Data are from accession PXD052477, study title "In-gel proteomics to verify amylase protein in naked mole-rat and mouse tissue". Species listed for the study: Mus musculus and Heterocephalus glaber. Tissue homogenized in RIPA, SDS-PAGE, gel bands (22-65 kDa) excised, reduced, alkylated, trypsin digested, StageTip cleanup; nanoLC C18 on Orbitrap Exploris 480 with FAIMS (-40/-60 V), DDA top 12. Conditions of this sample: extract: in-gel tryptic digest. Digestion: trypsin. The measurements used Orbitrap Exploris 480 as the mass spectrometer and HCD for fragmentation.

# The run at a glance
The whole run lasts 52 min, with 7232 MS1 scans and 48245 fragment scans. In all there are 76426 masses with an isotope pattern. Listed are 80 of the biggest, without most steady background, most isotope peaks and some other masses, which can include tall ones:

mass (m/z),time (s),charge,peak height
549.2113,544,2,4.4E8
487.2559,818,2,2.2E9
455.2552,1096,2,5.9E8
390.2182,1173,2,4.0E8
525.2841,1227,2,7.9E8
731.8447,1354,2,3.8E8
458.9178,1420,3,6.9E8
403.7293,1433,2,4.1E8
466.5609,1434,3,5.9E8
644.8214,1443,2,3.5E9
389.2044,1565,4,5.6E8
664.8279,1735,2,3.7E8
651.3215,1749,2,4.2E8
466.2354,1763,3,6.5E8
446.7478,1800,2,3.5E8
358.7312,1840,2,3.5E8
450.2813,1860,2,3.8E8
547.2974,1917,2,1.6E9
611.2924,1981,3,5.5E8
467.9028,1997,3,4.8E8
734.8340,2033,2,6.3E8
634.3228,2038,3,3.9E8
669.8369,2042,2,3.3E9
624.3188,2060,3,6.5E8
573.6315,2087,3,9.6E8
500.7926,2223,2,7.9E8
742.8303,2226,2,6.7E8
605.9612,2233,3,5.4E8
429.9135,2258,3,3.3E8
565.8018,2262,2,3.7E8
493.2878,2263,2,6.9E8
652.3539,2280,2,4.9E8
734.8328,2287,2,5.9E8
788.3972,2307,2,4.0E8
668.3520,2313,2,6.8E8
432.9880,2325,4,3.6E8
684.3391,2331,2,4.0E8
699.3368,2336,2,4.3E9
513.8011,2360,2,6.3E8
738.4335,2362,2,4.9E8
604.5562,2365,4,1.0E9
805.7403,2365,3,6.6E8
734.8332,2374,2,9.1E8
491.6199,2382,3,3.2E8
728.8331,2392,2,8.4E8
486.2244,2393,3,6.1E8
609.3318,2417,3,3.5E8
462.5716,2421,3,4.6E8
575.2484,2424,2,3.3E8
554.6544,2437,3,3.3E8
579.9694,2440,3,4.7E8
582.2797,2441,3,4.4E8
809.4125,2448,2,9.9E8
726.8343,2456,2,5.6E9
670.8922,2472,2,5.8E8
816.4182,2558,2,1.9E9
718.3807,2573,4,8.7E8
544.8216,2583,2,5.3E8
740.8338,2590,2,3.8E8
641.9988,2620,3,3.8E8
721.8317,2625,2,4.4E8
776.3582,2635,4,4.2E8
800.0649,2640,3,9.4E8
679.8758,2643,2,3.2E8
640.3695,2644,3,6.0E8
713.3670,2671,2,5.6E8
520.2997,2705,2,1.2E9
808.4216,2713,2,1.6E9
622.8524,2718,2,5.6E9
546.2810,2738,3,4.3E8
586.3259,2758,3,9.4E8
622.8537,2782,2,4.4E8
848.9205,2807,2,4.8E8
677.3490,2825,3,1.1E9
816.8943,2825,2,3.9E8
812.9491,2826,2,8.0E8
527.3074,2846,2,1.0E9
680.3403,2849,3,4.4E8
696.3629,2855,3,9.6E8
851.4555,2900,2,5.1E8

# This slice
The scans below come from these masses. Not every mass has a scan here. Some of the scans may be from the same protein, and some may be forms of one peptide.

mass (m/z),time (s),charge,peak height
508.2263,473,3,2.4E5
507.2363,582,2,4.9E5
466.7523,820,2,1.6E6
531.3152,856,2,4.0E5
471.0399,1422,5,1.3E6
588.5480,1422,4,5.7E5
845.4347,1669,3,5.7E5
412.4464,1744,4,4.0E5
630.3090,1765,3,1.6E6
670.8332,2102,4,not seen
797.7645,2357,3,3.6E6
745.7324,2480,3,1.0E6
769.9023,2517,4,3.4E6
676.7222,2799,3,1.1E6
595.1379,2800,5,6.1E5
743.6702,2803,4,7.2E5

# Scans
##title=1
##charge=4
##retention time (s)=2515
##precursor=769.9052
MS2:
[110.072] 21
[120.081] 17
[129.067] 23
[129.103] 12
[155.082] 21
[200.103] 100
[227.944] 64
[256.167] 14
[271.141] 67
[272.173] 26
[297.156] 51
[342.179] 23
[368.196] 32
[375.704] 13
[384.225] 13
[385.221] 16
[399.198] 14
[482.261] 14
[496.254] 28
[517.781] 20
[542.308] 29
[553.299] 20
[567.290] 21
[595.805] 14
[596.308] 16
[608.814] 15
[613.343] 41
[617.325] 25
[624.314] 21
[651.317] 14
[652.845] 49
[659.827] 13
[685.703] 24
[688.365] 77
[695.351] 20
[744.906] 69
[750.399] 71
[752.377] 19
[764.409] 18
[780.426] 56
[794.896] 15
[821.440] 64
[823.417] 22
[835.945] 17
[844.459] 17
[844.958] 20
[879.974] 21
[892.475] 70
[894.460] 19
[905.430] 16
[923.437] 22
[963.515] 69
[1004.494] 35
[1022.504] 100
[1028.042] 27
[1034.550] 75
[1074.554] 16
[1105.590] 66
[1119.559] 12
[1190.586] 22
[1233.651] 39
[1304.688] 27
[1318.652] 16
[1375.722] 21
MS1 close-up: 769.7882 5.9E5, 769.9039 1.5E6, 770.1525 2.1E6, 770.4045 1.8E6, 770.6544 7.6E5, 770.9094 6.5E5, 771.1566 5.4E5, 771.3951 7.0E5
Peptide call: GAAAQGQTHTVPAQAQALAAQAAAAAHAAQAPR
Estimated probability: 99%
Runners-up: none
Annotation:
- y_2, 272.173
- y_5, 542.308
- y_6, 613.343
- y_7, 750.399
- y_7++, 375.704
- y_8, 821.440
- y_9, 892.475
- y_10, 963.515
- y_10++, 482.261
- y_11, 1034.550
- y_11++, 517.781
- y_12, 1105.590
- y_12++, 553.299
- y_13, 1233.651
- y_13++, 617.325
- y_14, 1304.688
- y_14++, 652.845
- y_15, 1375.722
- y_15++, 688.365
- y_16++, 744.906
- y_17++, 780.426
- y_18++, 844.459
- y_19++, 879.974
- y_22++, 1028.042
- y_22+++, 685.703
- b_2, 129.067
- b_3, 200.103
- b_4, 271.141
- b_5, 399.198
- b_10, 923.437
- b_11, 1022.504
- b_12, 1119.559
- b_13, 1190.586
- b_13++, 595.805
- b_14, 1318.652
- b_14++, 659.827
- b_15++, 695.351
- b_17++, 794.896
- y_13-NH3++, 608.814
- y_18-NH3++, 835.945
- b_10-H2O, 905.430
- b_11-H2O, 1004.494
- b_14-NH3++, 651.317
- internal ALA, 256.167
- internal PAQ, 297.156
- internal AAAQ, 342.179
- internal PAQA, 368.196
- internal AQAL, 384.225
- internal PAQAQ, 496.254
- internal PAQAQA, 567.290
- imm. H, 110.072
- b_13++ M+1, 596.308
- y_18++ M+1, 844.958

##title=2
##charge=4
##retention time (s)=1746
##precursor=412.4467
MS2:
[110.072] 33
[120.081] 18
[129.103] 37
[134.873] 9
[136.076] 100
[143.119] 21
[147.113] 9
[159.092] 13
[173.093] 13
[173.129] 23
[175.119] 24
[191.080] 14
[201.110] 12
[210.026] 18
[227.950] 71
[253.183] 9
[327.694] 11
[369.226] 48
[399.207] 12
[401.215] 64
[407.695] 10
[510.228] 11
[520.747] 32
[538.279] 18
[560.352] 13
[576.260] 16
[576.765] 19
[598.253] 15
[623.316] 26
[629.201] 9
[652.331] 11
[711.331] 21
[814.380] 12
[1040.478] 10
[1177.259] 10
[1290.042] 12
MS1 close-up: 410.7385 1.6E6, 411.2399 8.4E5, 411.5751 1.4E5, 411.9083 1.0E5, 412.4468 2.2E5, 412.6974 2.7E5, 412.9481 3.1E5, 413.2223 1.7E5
Peptide call: YWKEPEEFHPER
Estimated probability: 90%
Runners-up: none
Annotation:
- y_1, 175.119
- y_3, 401.215
- y_3++, 201.110
- y_4, 538.279
- y_6, 814.380
- y_6++, 407.695
- y_8, 1040.478
- y_8++, 520.747
- y_9-H2O++, 576.260
- imm. H, 110.072
- imm. F, 120.081
- imm. Y, 136.076
- imm. W, 159.092
- y_9-H2O++ M+1, 576.765

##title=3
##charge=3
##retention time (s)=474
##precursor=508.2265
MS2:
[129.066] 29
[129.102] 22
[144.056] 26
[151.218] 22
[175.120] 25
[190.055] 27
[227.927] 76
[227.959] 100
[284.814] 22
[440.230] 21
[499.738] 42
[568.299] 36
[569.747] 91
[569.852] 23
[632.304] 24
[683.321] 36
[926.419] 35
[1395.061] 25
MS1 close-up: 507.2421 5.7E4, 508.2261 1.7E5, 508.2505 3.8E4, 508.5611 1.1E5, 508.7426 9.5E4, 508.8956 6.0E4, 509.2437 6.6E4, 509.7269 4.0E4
Peptide call: GAAANPDNEDQQHR
Estimated probability: 99%
Runners-up: none
Annotation:
- y_1, 175.120
- y_3, 440.230
- y_4, 568.299
- y_5, 683.321
- y_7, 926.419
- y_9++, 569.747
- b_2, 129.066

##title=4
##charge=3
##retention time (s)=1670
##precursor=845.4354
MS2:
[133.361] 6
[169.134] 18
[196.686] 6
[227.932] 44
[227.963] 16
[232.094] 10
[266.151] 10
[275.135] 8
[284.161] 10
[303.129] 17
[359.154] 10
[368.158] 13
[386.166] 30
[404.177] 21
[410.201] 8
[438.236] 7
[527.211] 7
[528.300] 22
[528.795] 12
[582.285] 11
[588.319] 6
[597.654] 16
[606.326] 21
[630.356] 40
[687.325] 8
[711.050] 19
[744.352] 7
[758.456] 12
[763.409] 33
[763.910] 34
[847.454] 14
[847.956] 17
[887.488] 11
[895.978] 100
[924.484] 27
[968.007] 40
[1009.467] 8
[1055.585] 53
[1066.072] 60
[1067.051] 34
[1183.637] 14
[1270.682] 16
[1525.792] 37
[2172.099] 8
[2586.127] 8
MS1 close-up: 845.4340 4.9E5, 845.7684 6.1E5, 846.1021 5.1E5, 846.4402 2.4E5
Peptide call: SSGATPVSGPPAPSASGAPAEKPTAVSR
Estimated probability: 99%
Runners-up: none
Annotation:
- y_6, 630.356
- y_7, 758.456
- y_8, 887.488
- y_10, 1055.585
- y_10++, 528.300
- y_12, 1183.637
- y_13, 1270.682
- y_16, 1525.792
- y_16++, 763.409
- y_18++, 847.454
- y_19++, 895.978
- y_20++, 924.484
- y_21++, 968.007
- y_23++, 1066.072
- b_3, 232.094
- b_4, 303.129
- b_5, 404.177
- b_8, 687.325
- b_9, 744.352
- b_5-H2O, 386.166
- b_7-H2O, 582.285
- a_4, 275.135
- internal PPA, 266.151
- internal PVS, 284.161
- internal PVSGP, 438.236
- y_16++ M+1, 763.910
- y_18++ M+1, 847.956

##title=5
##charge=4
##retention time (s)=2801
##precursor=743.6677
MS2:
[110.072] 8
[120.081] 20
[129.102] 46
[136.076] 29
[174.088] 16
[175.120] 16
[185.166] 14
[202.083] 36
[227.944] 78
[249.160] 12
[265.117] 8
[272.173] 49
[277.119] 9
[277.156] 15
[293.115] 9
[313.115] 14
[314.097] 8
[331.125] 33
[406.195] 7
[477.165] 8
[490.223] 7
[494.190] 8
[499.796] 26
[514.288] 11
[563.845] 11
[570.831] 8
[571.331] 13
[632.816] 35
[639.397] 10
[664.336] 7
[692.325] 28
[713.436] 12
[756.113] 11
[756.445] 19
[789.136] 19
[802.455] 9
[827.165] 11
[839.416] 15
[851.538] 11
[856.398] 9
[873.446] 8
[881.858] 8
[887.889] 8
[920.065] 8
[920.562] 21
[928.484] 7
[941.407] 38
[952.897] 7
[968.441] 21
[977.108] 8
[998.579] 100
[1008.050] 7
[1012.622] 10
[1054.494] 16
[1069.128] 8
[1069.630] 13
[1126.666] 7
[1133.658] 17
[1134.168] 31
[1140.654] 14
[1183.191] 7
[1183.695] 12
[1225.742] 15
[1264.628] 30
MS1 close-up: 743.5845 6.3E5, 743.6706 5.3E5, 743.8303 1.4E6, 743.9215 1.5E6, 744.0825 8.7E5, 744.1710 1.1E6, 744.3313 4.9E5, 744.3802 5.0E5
Peptide call: NSEYLVENALHLHLIVKPVYHTLIR
Estimated probability: 99%
Runners-up: none
Annotation:
- y_1, 175.120
- y_5, 639.397
- y_6, 802.455
- y_8, 998.579
- y_8++, 499.796
- y_9, 1126.666
- y_9++, 563.845
- y_10, 1225.742
- y_14++, 851.538
- y_15++, 920.065
- y_18++, 1069.128
- y_19++, 1133.658
- y_19+++, 756.113
- y_20++, 1183.191
- y_20+++, 789.136
- b_2, 202.083
- b_3, 331.125
- b_4, 494.190
- b_3-H2O, 313.115
- b_3-NH3, 314.097
- b_4-NH3, 477.165
- a_2, 174.088
- imm. H, 110.072
- imm. Y, 136.076
- y_19+++ M+1, 756.445
- y_18++ M+1, 1069.630
- y_19++ M+1, 1134.168
- y_20++ M+1, 1183.695
Probably mixed in: DGKDYIFEVMDC[Carbamidomethyl]SM[Oxidation]PLIGEHQAEDR (4+, m/z 743.58): y_4 490.223, b_6 692.325, y_8 941.407, b_8 968.441, y_9 1054.494, y_11 1264.628

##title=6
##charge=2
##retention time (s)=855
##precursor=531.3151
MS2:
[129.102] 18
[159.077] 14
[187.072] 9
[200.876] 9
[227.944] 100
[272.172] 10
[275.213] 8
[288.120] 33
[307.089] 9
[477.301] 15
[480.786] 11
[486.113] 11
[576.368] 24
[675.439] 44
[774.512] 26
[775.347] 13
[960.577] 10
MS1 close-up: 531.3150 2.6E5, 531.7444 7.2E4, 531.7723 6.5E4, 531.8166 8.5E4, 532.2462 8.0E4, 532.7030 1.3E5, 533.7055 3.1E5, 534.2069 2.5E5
Peptide call: TGEVVVTTKK
Estimated probability: 99%
Runners-up: none
Annotation:
- y_2, 275.213
- y_4, 477.301
- y_5, 576.368
- y_6, 675.439
- y_7, 774.512
- y_9, 960.577
- y_9++, 480.786
- b_2, 159.077
- b_3, 288.120
- y_1-H2O, 129.102
- internal GE, 187.072

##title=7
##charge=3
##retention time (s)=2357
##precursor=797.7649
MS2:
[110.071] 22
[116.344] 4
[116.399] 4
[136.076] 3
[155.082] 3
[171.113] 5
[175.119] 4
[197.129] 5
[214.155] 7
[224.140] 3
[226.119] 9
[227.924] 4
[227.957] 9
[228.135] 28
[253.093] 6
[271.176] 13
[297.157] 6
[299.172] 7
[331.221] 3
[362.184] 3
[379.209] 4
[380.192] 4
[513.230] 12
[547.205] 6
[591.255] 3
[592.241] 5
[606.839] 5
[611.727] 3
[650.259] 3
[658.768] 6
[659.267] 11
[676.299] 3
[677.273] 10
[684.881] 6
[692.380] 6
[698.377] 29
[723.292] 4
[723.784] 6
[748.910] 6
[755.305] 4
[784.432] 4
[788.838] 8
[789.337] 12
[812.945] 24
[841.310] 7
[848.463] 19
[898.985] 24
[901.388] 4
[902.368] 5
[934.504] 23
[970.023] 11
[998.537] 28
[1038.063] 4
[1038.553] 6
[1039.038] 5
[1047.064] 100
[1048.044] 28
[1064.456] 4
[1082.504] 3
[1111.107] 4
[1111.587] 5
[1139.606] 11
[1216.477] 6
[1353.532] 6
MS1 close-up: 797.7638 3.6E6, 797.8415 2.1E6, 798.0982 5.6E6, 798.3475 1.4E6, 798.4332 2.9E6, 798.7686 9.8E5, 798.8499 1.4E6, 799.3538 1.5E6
Peptide call: LGGAPGAATAGAQGVSPSPSAILERR
Estimated probability: 99%
Runners-up: none
Annotation:
- y_1, 175.119
- y_2, 331.221
- y_11++, 606.839
- y_13++, 684.881
- y_14++, 748.910
- y_15++, 784.432
- y_16++, 812.945
- y_17++, 848.463
- y_18++, 898.985
- y_19++, 934.504
- y_20++, 970.023
- y_21++, 998.537
- y_22++, 1047.064
- y_25++, 1139.606
- b_2, 171.113
- b_3, 228.135
- b_4, 299.172
- y_22-H2O++, 1038.063
- y_22-NH3++, 1038.553
- a_4, 271.176
- internal PG, 155.082
- internal GAP, 226.119
- internal APGA, 297.157
Probably mixed in: QLHDDYFYHDEL (2+, m/z 797.84): b_3 379.209, y_4 513.230, y_5 676.299, y_9 1216.477, y_10 1353.532

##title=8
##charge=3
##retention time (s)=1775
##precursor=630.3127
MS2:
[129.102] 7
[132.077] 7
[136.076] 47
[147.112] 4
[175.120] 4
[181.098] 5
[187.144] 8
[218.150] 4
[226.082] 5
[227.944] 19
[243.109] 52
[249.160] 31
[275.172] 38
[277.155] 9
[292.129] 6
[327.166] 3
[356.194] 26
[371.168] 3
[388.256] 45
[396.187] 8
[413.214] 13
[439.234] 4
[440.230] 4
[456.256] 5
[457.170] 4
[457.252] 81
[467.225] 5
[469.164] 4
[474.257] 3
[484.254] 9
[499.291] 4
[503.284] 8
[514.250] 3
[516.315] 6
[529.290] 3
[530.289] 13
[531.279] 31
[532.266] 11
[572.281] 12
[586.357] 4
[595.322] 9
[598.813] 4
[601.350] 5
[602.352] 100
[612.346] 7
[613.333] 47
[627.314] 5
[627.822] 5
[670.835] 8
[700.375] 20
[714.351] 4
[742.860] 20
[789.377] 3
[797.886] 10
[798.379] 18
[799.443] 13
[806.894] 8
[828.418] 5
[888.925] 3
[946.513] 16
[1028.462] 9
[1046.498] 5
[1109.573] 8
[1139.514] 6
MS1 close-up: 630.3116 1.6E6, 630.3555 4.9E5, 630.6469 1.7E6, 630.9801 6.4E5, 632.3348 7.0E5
Peptide call: IYQGSSGSYFVKDPQGR
Estimated probability: 99%
Runners-up: none
Annotation:
- y_1, 175.120
- y_4, 457.252
- y_5, 572.281
- y_6, 700.375
- y_7, 799.443
- y_8, 946.513
- y_9, 1109.573
- y_10++, 598.813
- y_11++, 627.314
- y_12++, 670.835
- y_13++, 714.351
- y_14++, 742.860
- y_15++, 806.894
- b_2, 277.155
- y_4-NH3, 440.230
- y_15-H2O++, 797.886
- y_15-NH3++, 798.379
- a_2, 249.160
- imm. Y, 136.076
- y_11++ M+1, 627.822

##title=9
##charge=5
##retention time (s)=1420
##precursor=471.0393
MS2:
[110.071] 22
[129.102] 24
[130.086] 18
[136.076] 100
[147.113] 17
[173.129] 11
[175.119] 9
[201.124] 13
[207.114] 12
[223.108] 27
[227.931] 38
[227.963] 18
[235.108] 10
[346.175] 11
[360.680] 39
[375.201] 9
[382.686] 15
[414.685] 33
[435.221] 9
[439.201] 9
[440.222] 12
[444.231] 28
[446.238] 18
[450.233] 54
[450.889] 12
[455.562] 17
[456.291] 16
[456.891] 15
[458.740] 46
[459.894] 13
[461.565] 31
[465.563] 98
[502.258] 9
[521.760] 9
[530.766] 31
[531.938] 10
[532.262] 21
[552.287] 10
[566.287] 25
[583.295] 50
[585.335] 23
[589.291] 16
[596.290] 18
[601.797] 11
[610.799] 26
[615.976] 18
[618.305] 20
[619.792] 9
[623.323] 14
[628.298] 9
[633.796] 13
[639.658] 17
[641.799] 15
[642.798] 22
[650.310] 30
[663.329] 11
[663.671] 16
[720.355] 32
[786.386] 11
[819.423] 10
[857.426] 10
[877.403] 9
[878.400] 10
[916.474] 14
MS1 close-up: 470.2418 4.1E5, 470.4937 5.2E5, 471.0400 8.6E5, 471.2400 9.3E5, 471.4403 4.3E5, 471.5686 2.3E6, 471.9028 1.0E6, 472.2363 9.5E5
Peptide call: LSYAAGGRPPSYAGSPVHHAAER
Estimated probability: 99%
Runners-up: none
Annotation:
- y_1, 175.119
- y_3, 375.201
- y_4, 446.238
- y_5, 583.295
- y_6, 720.355
- y_6++, 360.680
- y_7, 819.423
- y_8, 916.474
- y_8++, 458.740
- y_9++, 502.258
- y_10++, 530.766
- y_11++, 566.287
- y_18+++, 615.976
- y_19+++, 639.658
- y_20+++, 663.329
- b_2, 201.124
- b_4, 435.221
- b_12++, 610.799
- y_8-NH3++, 450.233
- y_10-H2O++, 521.760
- y_16-H2O++, 857.426
- b_3-H2O, 346.175
- b_12-H2O++, 601.797
- a_2, 173.129
- internal YA-CO, 207.114
- internal YA, 235.108
- imm. H, 110.071
- imm. Y, 136.076

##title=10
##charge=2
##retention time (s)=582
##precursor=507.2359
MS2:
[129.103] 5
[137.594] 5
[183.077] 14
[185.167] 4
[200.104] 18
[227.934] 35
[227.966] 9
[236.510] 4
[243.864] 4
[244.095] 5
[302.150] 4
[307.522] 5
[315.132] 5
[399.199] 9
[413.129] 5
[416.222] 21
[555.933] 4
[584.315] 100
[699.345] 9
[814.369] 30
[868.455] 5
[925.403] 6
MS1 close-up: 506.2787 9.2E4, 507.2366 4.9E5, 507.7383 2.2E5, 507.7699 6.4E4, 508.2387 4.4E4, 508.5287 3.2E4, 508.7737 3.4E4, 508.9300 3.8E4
Peptide call: AQDDPAPGSR
Estimated probability: 85%
Runners-up: none
Annotation:
- y_4, 416.222
- y_6, 584.315
- y_7, 699.345
- y_8, 814.369
- b_2, 200.104
- b_3, 315.132
- y_3-NH3, 302.150
- y_4-NH3, 399.199
- y_9-NH3, 925.403
- b_2-NH3, 183.077
- b_4-NH3, 413.129
- internal QD, 244.095

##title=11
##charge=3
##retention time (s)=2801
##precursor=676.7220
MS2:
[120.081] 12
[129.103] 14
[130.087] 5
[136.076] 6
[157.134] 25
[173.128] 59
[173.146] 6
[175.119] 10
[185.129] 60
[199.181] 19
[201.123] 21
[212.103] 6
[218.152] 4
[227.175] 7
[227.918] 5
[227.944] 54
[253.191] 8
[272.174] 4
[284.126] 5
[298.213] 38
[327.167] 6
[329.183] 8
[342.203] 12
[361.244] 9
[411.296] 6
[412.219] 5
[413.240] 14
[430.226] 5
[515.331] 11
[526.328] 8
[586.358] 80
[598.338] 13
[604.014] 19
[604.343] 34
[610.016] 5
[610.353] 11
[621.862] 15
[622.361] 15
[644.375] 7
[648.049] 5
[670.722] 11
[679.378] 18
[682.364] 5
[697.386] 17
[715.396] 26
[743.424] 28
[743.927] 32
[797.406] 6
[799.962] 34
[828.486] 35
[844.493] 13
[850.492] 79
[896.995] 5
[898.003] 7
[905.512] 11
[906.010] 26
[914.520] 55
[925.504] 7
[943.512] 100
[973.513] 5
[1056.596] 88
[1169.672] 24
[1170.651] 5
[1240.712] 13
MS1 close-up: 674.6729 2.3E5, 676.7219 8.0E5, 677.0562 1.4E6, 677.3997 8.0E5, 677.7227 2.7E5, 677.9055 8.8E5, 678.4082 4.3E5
Peptide call: SLQTLKDRLESLEVQLR
Estimated probability: 99%
Runners-up: none
Annotation:
- y_1, 175.119
- y_4, 515.331
- y_5, 644.375
- y_7, 844.493
- y_10++, 621.862
- y_11++, 679.378
- y_12++, 743.424
- y_13++, 799.962
- y_14++, 850.492
- y_15++, 914.520
- y_15+++, 610.016
- b_2, 201.123
- b_3, 329.183
- b_4, 430.226
- y_15-H2O++, 905.512
- y_15-NH3++, 906.010
- b_4-H2O, 412.219
- b_8-NH3, 925.504
- a_2, 173.128
- prec-H2O+++, 670.722
- internal LEV, 342.203
- y_15+++ M+1, 610.353
- y_10++ M+1, 622.361
- y_12++ M+1, 743.927

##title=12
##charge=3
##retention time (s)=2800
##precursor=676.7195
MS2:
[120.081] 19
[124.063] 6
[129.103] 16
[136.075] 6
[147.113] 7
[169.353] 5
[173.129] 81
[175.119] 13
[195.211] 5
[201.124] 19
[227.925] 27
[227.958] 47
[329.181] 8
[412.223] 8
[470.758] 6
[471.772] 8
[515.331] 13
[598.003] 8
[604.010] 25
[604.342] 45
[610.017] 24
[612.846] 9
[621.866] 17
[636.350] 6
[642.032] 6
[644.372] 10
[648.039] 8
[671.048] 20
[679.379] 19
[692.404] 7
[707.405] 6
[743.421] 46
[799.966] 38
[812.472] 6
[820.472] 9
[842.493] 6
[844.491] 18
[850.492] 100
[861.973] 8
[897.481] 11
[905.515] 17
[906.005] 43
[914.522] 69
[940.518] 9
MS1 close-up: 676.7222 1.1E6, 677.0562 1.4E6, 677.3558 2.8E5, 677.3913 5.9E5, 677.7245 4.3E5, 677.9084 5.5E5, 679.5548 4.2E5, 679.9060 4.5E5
Same precursor as scan 11 and at about the same time. The peaks in common include that scan's y_7, y_10++, y_11++, y_12++, y_13++, y_14++, y_15++ and y_15+++.
Peptide call: SLQTLKDRLESLEVQLR
Estimated probability: 99%
Runners-up: none
Annotation:
- y_1, 175.119
- y_4, 515.331
- y_5, 644.372
- y_7, 844.491
- y_10++, 621.866
- y_11++, 679.379
- y_12++, 743.421
- y_13++, 799.966
- y_14++, 850.492
- y_15++, 914.522
- y_15+++, 610.017
- b_2, 201.124
- b_3, 329.181
- b_8++, 471.772
- b_11++, 636.350
- y_15-H2O++, 905.515
- y_15-NH3++, 906.005
- b_4-H2O, 412.223
- b_15-H2O++, 861.973
- a_2, 173.129
- prec-NH3+++, 671.048

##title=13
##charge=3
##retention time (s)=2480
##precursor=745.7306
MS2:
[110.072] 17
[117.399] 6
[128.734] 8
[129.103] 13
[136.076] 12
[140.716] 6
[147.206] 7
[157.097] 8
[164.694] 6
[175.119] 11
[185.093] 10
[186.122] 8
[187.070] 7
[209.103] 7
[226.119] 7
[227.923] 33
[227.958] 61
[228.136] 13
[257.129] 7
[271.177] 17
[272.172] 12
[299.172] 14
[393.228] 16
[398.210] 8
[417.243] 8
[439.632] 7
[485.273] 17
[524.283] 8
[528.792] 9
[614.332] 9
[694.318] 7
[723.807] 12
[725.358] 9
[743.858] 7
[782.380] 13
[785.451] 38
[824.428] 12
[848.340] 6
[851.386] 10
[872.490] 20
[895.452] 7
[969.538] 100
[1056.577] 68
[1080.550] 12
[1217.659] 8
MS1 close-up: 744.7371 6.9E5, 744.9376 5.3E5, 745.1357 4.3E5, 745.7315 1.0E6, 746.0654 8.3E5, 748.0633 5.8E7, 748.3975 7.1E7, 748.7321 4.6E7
Compared with scan 7, this peptide measures about 156.10 Da lighter. Recurring here: scan 7's b_3, b_4 and y_1. Moved by the same mass, divided by the ion's charge: that scan's y_11++ to 528.792 (y_10++ here).
Peptide call: LGGAPGAATAGAQGVSPSPSAILER
Estimated probability: 99%
Runners-up: none
Annotation:
- y_1, 175.119
- y_3, 417.243
- y_7, 785.451
- y_7++, 393.228
- y_8, 872.490
- y_9, 969.538
- y_9++, 485.273
- y_10, 1056.577
- y_10++, 528.792
- b_3, 228.136
- b_4, 299.172
- b_7, 524.283
- b_11, 824.428
- b_12, 895.452
- b_14, 1080.550
- a_4, 271.177
- internal GV-CO, 129.103
- internal GV, 157.097
- internal SP, 185.093
- internal GAP, 226.119

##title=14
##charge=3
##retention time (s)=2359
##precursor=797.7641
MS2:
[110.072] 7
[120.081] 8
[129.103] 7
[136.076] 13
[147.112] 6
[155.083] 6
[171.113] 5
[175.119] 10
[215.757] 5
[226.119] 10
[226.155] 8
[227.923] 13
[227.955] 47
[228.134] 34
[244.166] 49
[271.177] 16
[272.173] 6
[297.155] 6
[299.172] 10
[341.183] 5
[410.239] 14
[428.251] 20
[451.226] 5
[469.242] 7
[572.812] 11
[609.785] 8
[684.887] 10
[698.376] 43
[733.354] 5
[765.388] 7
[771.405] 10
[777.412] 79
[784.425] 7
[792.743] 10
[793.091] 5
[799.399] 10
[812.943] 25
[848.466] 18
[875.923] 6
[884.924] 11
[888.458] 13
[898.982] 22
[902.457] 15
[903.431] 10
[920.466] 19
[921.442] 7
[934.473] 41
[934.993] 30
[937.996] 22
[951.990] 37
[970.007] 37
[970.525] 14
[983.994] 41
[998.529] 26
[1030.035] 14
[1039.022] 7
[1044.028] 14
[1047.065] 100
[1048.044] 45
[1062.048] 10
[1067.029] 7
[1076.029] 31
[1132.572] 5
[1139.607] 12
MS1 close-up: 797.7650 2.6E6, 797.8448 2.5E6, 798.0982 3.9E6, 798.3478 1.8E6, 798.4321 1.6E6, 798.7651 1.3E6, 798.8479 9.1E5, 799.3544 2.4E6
The same precursor as scan 7 and at about the same time. Recurring here: that scan's y_15++, y_16++, y_17++, y_18++, y_20++, y_21++, y_22++ and y_25++.
Peptide call: LGGAPGAATAGAQGVSPSPSAILERR
Estimated probability: 90%
Runners-up: none
Annotation:
- y_1, 175.119
- y_13++, 684.887
- y_15++, 784.425
- y_16++, 812.943
- y_17++, 848.466
- y_18++, 898.982
- y_20++, 970.007
- y_21++, 998.529
- y_22++, 1047.065
- y_25++, 1139.607
- b_2, 171.113
- b_3, 228.134
- b_4, 299.172
- a_4, 271.177
- internal GAP, 226.119
- internal APGA, 297.155
- internal GVSP, 341.183
- internal PGAATA, 469.242

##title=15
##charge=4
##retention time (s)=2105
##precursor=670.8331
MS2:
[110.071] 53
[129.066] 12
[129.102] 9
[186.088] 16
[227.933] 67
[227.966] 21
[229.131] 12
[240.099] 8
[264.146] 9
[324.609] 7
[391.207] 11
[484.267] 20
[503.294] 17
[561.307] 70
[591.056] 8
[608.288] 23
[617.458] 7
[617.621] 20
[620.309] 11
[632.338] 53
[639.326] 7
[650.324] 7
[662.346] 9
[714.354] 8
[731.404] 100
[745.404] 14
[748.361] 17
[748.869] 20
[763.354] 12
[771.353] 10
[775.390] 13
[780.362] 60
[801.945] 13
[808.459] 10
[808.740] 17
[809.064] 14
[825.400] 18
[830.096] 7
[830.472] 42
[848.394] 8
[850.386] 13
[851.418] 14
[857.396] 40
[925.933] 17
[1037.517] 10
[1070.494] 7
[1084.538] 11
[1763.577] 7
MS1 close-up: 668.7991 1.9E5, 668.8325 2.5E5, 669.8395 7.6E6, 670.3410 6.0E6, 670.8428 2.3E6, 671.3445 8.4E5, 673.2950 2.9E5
Peptide call: GAGATGKDTM[Oxidation]GDLPRDPGHVVEQLSR
Estimated probability: 90%
Runners-up: none
Annotation:
- y_4, 503.294
- y_5, 632.338
- y_6, 731.404
- y_7, 830.472
- y_8++, 484.267
- y_10++, 561.307
- y_13++, 745.404
- y_14++, 801.945
- y_22+++, 808.740
- y_24+++, 851.418
- b_2, 129.066
- b_3, 186.088
- b_16++, 780.362
- b_18++, 857.396
- b_19++, 925.933
- b_19+++, 617.621
- b_16-H2O++, 771.353
- b_18-H2O++, 848.394
- internal PGHV, 391.207
- imm. H, 110.071

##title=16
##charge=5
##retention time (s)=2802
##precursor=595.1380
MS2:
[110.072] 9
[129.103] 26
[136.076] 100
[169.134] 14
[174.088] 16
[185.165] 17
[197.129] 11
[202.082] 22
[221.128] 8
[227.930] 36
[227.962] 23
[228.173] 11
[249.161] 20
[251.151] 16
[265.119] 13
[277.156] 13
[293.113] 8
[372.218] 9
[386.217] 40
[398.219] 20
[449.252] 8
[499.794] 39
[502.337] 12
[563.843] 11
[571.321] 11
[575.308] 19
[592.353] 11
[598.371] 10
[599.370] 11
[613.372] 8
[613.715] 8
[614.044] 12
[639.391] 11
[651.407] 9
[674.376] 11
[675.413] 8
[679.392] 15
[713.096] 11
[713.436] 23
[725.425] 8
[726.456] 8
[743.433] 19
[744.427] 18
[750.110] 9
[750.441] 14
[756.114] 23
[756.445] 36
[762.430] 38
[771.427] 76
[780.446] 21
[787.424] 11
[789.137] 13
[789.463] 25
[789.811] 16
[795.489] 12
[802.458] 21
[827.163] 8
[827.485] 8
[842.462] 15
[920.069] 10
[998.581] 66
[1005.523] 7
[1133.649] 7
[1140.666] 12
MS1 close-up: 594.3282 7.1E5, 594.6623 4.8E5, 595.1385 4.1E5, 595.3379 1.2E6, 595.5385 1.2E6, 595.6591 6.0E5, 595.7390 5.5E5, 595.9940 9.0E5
Same neutral mass as scan 5, in a different charge state and at about the same time. Shared peaks include scan 5's y_6, y_8, y_8++, y_9++, y_15++, y_19++, y_19+++ and y_20+++.
Peptide call: NSEYLVENALHLHLIVKPVYHTLIR
Estimated probability: 99%
Runners-up: none
Annotation:
- y_4, 502.337
- y_5, 639.391
- y_6, 802.458
- y_8, 998.581
- y_8++, 499.794
- y_9++, 563.843
- y_10++, 613.372
- y_12++, 726.456
- y_15++, 920.069
- y_15+++, 613.715
- y_16+++, 651.407
- y_18+++, 713.096
- y_19++, 1133.649
- y_19+++, 756.114
- y_20+++, 789.137
- b_2, 202.082
- a_2, 174.088
- imm. H, 110.072
- imm. Y, 136.076
- y_18+++ M+1, 713.436
- y_19+++ M+1, 756.445

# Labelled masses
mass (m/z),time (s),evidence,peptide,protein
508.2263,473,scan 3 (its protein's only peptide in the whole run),GAAANPDNEDQQHR,Talin-2 (G5AWB5) (rests on one peptide)
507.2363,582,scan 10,AQDDPAPGSR,Nptx2
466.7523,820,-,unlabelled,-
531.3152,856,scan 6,TGEVVVTTKK,Srcin1
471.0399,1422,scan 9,LSYAAGGRPPSYAGSPVHHAAER,Srcin1
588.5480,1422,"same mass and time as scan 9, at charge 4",LSYAAGGRPPSYAGSPVHHAAER,Srcin1
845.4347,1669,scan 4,SSGATPVSGPPAPSASGAPAEKPTAVSR,Srcin1
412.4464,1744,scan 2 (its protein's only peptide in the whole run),YWKEPEEFHPER,Cytochrome P450 3A (G5AV42) (rests on one peptide)
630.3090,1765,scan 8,IYQGSSGSYFVKDPQGR,Pi4k2a
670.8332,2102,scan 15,GAGATGKDTM[Oxidation]GDLPRDPGHVVEQLSR,Nptx2
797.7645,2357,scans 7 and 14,LGGAPGAATAGAQGVSPSPSAILERR,Srcin1
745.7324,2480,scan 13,LGGAPGAATAGAQGVSPSPSAILER,Srcin1
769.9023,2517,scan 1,GAAAQGQTHTVPAQAQALAAQAAAAAHAAQAPR,Pi4k2a
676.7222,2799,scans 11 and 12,SLQTLKDRLESLEVQLR,Nptx2
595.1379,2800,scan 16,NSEYLVENALHLHLIVKPVYHTLIR,Btbd17
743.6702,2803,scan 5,NSEYLVENALHLHLIVKPVYHTLIR,Btbd17

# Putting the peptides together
- Scans 1 and 8: 2 peptides of Phosphatidylinositol 4-kinase type 2 (Pi4k2a, A0AAX6NWP3, Heterocephalus glaber). These scans cover residues 67-99 and 130-146 of its 479 residues.
- Scans 4, 6, 7, 9, 13 and 14: 5 peptides of SRC kinase signaling inhibitor 1 isoform X1 (Srcin1, A0AAX6RDT4, Heterocephalus glaber). These scans cover residues 414-462, 710-737 and 1114-1123 of its 1442 residues.
- Scans 10, 11, 12 and 15: 3 peptides of Neuronal pentraxin-2 (Nptx2, A0AAX6NZK2, Heterocephalus glaber). These scans cover residues 17-26 and 104-146 of its 431 residues.